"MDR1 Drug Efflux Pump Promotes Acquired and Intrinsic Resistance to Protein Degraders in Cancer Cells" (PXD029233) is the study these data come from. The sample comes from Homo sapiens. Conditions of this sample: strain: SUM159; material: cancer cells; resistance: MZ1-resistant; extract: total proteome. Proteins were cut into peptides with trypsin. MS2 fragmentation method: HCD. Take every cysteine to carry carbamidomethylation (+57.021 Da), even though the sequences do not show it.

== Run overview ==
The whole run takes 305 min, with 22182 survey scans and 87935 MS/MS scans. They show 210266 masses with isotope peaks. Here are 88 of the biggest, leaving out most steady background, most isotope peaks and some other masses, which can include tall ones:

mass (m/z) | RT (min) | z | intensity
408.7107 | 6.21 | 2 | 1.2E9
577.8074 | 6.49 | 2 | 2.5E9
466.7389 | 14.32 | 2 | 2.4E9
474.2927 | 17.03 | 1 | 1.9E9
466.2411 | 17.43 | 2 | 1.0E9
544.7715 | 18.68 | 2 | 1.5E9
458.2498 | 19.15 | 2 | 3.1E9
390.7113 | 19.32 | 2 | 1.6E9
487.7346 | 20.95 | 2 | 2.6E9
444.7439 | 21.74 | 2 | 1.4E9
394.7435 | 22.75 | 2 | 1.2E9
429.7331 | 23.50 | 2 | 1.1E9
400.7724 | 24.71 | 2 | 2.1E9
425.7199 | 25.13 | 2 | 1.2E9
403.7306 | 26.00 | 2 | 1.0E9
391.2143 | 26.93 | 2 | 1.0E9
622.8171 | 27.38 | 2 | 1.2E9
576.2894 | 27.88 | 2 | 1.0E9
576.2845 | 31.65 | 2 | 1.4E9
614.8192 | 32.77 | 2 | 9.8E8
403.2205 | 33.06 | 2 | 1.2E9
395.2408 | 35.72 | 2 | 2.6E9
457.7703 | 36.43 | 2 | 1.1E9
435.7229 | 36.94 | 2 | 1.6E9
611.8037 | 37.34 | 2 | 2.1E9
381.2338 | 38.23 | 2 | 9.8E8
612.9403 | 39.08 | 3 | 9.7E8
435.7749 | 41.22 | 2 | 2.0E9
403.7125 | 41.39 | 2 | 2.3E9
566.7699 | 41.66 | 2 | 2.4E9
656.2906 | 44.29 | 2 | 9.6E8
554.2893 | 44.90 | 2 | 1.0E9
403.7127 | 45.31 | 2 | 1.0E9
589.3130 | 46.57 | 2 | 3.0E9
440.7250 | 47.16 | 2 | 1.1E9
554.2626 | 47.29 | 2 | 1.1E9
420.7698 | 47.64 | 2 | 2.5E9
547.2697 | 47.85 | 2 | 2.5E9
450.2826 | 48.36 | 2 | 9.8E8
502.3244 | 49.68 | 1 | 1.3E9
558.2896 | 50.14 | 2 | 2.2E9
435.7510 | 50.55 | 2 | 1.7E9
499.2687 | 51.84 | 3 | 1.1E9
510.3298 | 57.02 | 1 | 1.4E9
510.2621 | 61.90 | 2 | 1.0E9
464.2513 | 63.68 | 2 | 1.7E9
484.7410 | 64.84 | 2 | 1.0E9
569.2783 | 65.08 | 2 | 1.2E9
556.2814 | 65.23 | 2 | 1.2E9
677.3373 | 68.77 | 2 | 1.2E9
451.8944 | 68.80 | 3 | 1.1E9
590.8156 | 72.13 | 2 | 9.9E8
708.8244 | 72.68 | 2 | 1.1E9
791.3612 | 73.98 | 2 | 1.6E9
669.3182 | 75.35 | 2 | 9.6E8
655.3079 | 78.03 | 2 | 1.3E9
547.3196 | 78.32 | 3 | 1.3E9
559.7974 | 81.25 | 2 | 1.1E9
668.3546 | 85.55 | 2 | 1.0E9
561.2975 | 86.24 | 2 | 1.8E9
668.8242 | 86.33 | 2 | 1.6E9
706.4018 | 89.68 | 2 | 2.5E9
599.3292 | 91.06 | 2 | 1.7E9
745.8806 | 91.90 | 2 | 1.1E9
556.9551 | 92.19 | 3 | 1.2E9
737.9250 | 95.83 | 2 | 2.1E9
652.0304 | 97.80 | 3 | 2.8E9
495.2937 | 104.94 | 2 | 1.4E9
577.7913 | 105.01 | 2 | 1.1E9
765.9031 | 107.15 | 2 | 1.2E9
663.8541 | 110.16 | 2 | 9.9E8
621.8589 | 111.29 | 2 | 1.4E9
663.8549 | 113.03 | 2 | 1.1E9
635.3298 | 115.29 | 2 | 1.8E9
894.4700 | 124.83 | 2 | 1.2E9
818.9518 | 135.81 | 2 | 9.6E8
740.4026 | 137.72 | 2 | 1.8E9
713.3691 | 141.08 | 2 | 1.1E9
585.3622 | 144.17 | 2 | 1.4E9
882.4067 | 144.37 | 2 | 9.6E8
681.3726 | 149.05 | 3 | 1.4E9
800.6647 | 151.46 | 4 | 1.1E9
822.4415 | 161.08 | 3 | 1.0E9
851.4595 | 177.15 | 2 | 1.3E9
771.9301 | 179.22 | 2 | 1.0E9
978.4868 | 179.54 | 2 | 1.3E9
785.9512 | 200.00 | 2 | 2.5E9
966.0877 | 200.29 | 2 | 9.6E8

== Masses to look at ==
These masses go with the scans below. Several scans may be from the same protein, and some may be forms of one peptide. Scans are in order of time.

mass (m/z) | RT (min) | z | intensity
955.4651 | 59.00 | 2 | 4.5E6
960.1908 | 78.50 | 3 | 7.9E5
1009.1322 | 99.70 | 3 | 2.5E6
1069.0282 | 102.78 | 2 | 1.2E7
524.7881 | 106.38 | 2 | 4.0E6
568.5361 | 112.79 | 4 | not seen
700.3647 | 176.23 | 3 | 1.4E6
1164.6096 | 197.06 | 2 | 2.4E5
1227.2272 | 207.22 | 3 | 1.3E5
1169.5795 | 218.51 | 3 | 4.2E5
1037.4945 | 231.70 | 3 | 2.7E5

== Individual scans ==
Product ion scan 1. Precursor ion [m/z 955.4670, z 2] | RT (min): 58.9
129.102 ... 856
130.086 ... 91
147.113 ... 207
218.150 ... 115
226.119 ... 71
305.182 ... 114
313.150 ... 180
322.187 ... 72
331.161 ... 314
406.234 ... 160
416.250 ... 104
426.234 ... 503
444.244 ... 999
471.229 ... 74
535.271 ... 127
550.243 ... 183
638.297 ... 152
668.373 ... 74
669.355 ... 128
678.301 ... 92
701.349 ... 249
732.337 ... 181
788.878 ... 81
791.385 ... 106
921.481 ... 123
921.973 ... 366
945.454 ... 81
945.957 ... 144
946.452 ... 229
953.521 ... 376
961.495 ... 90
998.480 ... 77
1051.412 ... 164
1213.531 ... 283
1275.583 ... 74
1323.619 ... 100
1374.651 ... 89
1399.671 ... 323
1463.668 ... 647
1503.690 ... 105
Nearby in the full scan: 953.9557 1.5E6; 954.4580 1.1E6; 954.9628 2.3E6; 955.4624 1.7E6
Proposed sequence: NRAEQWNVNYVETSAK with an M+1 precursor (prob. 0.90)
Assignments:
129.102: y1-H2O
946.452: precursor-NH3^2+
147.113: y1
406.234: y4
638.297: b10^2+
945.957: precursor-H2O^2+
535.271: y5
218.150: y2
305.182: y3
1503.690: b12
130.086: y1-NH3
1374.651: b11
998.480: b8
471.229: b4
1275.583: b10
Apparently also in the isolation window: SDKLPEEM(+15.99)GLLQGSSGDK, charge 2, m/z 953.95; its peaks: b3 331.161, b4 444.244, y6 550.243, y7 678.301, y8 791.385, y10 961.495, y14 1463.668

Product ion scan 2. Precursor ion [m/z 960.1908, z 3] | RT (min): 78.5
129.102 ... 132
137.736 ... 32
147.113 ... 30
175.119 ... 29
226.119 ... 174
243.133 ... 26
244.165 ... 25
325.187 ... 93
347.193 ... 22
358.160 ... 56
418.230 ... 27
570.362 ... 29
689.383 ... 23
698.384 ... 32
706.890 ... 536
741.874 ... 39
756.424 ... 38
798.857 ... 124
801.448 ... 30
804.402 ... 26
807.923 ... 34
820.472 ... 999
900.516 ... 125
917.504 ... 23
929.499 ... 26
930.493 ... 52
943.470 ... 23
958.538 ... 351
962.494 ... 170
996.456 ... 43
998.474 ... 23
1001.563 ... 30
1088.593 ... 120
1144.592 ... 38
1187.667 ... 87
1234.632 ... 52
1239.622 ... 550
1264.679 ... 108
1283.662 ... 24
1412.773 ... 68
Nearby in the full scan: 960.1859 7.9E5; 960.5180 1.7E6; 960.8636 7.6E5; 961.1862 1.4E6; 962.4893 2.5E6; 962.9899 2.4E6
Proposed sequence: no reliable match

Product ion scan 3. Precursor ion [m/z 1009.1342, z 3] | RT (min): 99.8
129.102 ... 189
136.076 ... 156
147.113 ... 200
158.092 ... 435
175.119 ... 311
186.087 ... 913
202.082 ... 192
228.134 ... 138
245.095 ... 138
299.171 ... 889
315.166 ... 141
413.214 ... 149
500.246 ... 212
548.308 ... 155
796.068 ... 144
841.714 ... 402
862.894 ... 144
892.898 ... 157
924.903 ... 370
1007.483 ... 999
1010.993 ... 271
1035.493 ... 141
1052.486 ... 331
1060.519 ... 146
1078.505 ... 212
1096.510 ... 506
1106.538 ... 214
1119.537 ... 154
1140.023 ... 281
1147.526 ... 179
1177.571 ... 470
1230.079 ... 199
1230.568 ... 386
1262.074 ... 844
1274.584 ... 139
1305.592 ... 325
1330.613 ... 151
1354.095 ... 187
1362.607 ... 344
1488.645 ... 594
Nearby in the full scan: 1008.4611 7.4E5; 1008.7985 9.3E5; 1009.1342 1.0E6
Proposed sequence: KLAEGSAYEEVPTSM(+15.99)M(+15.99)YSENDISNSIK (prob. 0.60)
From: 1-phosphatidylinositol 4,5-bisphosphate phosphodiesterase gamma-1 (PLCG1, P19174), if the peptide is right
Assignments:
1177.571: b11
924.903: y16^2+
1106.538: y10
1078.505: b10
147.113: y1
129.102: y1-H2O
892.898: y16-CH4SO^2+
136.076: imm. Y
548.308: y5

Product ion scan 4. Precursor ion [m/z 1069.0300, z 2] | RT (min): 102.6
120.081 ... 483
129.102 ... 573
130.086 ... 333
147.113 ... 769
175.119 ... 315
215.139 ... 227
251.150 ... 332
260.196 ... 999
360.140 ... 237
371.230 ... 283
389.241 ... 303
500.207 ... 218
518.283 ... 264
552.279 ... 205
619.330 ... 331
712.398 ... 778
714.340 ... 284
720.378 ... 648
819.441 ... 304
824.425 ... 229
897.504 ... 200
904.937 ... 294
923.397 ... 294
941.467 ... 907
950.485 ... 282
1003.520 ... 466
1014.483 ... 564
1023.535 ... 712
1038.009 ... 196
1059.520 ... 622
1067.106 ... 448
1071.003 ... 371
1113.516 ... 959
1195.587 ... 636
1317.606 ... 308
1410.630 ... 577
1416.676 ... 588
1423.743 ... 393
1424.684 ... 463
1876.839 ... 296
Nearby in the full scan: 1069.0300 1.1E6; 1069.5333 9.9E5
Proposed sequence: IVDRIDNDGDGFVTTEELK with an M+1 precursor (prob. 0.90)
From: Reticulocalbin-1 (RCN1, Q15293)
Assignments:
260.196: y2
1113.516: b10
941.467: b8
712.398: b6
147.113: y1
1023.535: y9
720.378: y6
1195.587: y11
1059.520: precursor-H2O^2+
1416.676: b13
129.102: y1-H2O
120.081: imm. F
130.086: y1-NH3
619.330: y5
1317.606: b12
819.441: y7
389.241: y3
1876.839: b17
904.937: y16^2+
371.230: y3-H2O
518.283: y4
360.140: internal TEE

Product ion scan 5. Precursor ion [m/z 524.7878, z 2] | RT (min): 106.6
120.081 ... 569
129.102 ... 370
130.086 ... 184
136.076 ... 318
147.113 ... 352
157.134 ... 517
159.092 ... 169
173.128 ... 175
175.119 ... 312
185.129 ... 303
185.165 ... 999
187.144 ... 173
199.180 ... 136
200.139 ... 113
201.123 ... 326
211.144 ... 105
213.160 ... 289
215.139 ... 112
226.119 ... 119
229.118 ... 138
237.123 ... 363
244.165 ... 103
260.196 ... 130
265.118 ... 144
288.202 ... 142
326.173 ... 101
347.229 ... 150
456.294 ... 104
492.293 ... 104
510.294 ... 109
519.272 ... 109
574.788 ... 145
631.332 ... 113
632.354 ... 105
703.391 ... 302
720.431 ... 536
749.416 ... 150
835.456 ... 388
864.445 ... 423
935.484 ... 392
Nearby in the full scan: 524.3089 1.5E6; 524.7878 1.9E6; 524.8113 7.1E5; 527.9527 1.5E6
Proposed sequence: IADFQDVLK (prob. 0.99)
From: TBC1 domain family member 13 (TBC1D13, Q9NVG8)
Assignments:
120.081: imm. F
157.134: a2
864.445: y7
935.484: y8
129.102: y1-H2O
147.113: y1
185.129: b2
130.086: y1-NH3
749.416: y6
260.196: y2
Apparently also in the isolation window: LVDPLYSIK, charge 2, m/z 524.31; its peaks: b2 213.160, y3 347.229, y4 510.294, y6 720.431, y7 835.456

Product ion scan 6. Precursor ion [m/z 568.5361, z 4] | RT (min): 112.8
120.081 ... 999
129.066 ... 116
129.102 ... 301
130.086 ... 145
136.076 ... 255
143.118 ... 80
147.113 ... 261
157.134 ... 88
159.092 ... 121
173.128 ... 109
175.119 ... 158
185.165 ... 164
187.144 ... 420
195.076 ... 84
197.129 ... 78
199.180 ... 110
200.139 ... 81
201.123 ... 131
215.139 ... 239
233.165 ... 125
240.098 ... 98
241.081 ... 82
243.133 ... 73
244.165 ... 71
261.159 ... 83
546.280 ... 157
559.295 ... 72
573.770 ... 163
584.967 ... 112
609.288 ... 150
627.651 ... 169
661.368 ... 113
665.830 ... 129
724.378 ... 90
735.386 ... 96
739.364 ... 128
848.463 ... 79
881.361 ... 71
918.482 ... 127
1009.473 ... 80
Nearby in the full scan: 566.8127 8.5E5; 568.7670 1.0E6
Proposed sequence: VQLGGSDQLGNIMSGYEFINK with an M+1 precursor (prob. 0.35) or SFSWFSHLVTHQRTHTGDK (prob. 0.10)
From: Tyrosine--tRNA ligase, mitochondrial (YARS2, Q9Y2Z4), if the peptide is right
Assignments (first sequence):
120.081: imm. F
129.102: y1-H2O
147.113: y1
136.076: imm. Y
130.086: y1-NH3
261.159: y2
200.139: a2

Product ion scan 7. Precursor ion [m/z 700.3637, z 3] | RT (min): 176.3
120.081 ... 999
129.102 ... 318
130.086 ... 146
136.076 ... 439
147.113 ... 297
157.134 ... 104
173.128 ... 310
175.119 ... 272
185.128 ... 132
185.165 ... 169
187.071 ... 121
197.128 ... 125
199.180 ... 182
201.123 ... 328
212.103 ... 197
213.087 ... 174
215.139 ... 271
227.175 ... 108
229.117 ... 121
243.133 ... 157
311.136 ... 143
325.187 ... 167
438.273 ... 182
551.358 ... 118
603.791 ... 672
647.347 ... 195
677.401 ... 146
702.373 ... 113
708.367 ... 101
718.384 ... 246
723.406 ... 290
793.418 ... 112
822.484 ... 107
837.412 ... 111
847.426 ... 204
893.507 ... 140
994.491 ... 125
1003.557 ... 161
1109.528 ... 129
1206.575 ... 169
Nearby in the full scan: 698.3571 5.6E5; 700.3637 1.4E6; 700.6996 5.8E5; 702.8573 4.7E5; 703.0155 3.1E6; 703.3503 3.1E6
Proposed sequence: PGGLLLGDVAPN(+0.98)FEANTTVGR (prob. 0.99)
From: Peroxiredoxin-6 (PRDX6, P30041)
Assignments:
120.081: imm. F
603.791: y11^2+
201.123: internal TV
173.128: internal TV-CO
723.406: b8
175.119: y1
718.384: y7
847.426: y8
212.103: b3
647.347: y6
199.180: internal LL-CO
438.273: b5
213.087: internal PN(+0.98)
1206.575: y11
325.187: b4
893.507: b10
1109.528: y10
994.491: y9
551.358: b6
227.175: internal LL

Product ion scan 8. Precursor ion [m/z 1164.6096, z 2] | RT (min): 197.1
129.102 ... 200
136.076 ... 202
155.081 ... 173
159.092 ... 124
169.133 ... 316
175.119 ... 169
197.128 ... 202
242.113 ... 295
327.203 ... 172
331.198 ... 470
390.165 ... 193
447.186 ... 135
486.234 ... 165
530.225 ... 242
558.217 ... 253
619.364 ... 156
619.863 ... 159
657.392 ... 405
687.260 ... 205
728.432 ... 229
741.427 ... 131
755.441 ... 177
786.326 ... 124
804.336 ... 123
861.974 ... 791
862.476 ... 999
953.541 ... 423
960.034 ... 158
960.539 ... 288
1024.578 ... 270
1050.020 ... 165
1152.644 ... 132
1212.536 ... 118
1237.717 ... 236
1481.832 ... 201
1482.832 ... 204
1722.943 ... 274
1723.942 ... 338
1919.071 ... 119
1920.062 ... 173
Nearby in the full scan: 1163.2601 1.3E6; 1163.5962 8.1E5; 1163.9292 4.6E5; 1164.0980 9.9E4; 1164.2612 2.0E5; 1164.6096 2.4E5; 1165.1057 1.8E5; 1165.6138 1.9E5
Proposed sequence: GLTWLM(+15.99)EDTLQAPTPLQIER (prob. 0.90)
From: 1-phosphatidylinositol 4,5-bisphosphate phosphodiesterase gamma-1 (PLCG1, P19174)
Assignments:
953.541: y8
1024.578: y9
755.441: y6
175.119: y1
1152.644: y10
159.092: imm. W

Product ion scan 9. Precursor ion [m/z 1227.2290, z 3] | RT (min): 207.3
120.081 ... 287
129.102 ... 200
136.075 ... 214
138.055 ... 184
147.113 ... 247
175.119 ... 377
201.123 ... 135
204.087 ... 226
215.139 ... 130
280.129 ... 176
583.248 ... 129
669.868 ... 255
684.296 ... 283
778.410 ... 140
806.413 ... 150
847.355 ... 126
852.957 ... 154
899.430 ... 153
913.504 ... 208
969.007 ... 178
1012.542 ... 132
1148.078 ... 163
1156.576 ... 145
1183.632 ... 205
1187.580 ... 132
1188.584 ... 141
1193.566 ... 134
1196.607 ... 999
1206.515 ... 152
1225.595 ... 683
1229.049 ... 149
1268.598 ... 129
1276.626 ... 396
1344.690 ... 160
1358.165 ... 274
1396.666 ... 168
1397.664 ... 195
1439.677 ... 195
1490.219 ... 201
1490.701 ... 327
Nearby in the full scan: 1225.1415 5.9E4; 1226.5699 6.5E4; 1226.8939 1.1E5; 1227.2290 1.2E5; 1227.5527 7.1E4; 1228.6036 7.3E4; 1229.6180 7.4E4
Proposed sequence: KPSVPCPEPRTTSGQQGIWTSTESLSSSNSDDN(+0.98)K with an M+1 precursor (prob. 0.30) or KPSVPCPEPRTTSGQQGIWTSTESLSSSN(+0.98)SDDNK with an M+1 precursor (prob. 0.05) or KPSVPCPEPRTTSGQQGIWTSTESLSSSNSDDNK with an M+2 precursor (prob. 0.05)
From: KN motif and ankyrin repeat domain-containing protein 1 (KANK1, Q14678), if the peptide is right
Assignments (first sequence):
147.113: y1
129.102: y1-H2O
1397.664: b26-H2O^2+
1148.078: b21^2+
1206.515: y23-H2O^2+

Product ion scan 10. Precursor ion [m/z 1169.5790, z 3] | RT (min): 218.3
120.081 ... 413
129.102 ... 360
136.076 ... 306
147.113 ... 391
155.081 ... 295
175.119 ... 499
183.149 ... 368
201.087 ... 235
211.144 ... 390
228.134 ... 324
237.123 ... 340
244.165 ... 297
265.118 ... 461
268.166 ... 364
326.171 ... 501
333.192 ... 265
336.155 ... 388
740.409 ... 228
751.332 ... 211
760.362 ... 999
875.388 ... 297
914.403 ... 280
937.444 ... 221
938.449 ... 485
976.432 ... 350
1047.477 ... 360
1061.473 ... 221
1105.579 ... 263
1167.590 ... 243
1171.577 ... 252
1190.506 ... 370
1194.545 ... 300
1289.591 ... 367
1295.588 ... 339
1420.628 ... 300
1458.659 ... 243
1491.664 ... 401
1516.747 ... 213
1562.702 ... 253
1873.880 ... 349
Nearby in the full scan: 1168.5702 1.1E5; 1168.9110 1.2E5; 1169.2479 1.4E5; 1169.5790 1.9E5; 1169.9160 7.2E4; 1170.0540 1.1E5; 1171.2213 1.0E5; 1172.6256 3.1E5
Proposed sequence: LNPGIAYVQGM(+15.99)NEIVGPLYYTFATDPNSEWK with an M+3 precursor (prob. 0.80) or LNP(+15.99)GIAYVQGMNEIVGPLYYTFATDPNSEWK with an M+3 precursor (prob. 0.10)
From: TBC1 domain family member 13 (TBC1D13, Q9NVG8)
Assignments (first sequence):
760.362: y6
120.081: imm. F
147.113: y1
268.166: internal PGI
1047.477: y9
129.102: y1-H2O
976.432: y8
1295.588: y11
228.134: b2
136.076: imm. Y
1194.545: y10
875.388: y7
333.192: y2
1458.659: y12
1516.747: b14

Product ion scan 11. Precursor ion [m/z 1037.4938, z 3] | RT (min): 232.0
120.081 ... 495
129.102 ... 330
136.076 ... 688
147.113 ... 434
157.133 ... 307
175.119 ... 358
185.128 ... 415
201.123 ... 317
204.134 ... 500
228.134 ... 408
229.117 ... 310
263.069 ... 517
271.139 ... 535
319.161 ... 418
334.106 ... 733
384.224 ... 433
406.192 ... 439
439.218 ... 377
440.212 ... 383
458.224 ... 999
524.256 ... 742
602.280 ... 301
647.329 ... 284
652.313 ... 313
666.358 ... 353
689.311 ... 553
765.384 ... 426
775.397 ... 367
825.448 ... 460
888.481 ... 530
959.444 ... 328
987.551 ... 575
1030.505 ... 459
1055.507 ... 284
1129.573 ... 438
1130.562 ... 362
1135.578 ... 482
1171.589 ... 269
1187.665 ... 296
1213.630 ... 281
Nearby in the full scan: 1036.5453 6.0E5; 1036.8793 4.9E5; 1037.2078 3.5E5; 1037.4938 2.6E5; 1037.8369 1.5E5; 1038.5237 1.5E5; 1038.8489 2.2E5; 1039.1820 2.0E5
Proposed sequence: VQQEGQTVM(+15.99)LGN(+0.98)SEFDSLVDLISYYEK with an M+1 precursor (prob. 0.40) or VQQEGQTVM(+15.99)LGNSEFDSLVDLISYYEK with an M+2 precursor (prob. 0.30) or VQQ(+0.98)EGQTVM(+15.99)LGNSEFDSLVDLISYYEK with an M+1 precursor (prob. 0.05) or VQQEGQ(+0.98)TVM(+15.99)LGNSEFDSLVDLISYYEK with an M+1 precursor (prob. 0.05)
From: 1-phosphatidylinositol 4,5-bisphosphate phosphodiesterase gamma-1 (PLCG1, P19174)
Assignments (first sequence):
136.076: imm. Y
689.311: y5
120.081: imm. F
1030.505: y8
1129.573: y9
147.113: y1
228.134: b2
439.218: y3
129.102: y1-H2O
602.280: y4

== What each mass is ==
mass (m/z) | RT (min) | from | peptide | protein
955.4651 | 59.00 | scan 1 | NRAEQWNVNYVETSAK with an M+1 precursor | -
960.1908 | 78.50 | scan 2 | unknown | -
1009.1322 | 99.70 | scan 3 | KLAEGSAYEEVPTSM(+15.99)M(+15.99)YSENDISNSIK (uncertain) | PLCG1, if the peptide is right
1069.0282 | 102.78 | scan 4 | IVDRIDNDGDGFVTTEELK with an M+1 precursor | RCN1
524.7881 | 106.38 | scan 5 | IADFQDVLK | TBC1D13
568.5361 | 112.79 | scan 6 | VQLGGSDQLGNIMSGYEFINK with an M+1 precursor (only a guess) | YARS2, if the peptide is right
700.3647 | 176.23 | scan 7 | PGGLLLGDVAPN(+0.98)FEANTTVGR | PRDX6
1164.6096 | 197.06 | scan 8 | GLTWLM(+15.99)EDTLQAPTPLQIER | PLCG1
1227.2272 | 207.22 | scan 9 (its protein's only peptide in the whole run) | KPSVPCPEPRTTSGQQGIWTSTESLSSSNSDDN(+0.98)K with an M+1 precursor (only a guess) | KANK1, if the peptide is right (rests on one peptide)
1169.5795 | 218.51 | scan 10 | LNPGIAYVQGM(+15.99)NEIVGPLYYTFATDPNSEWK with an M+3 precursor (site uncertain) | TBC1D13
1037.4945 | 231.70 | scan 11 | VQQEGQTVM(+15.99)LGN(+0.98)SEFDSLVDLISYYEK with an M+1 precursor (uncertain) | PLCG1

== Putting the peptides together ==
- Scans 5 and 10: 2 peptides of TBC1 domain family member 13 (TBC1D13, Q9NVG8). These scans cover residues 9-17 and 221-251 of its 400 residues.
- Scans 8 and 11: 2 peptides of 1-phosphatidylinositol 4,5-bisphosphate phosphodiesterase gamma-1 (PLCG1, P19174). These scans cover residues 136-155 and 717-743 of its 1290 residues. Scan 3 may belong here too.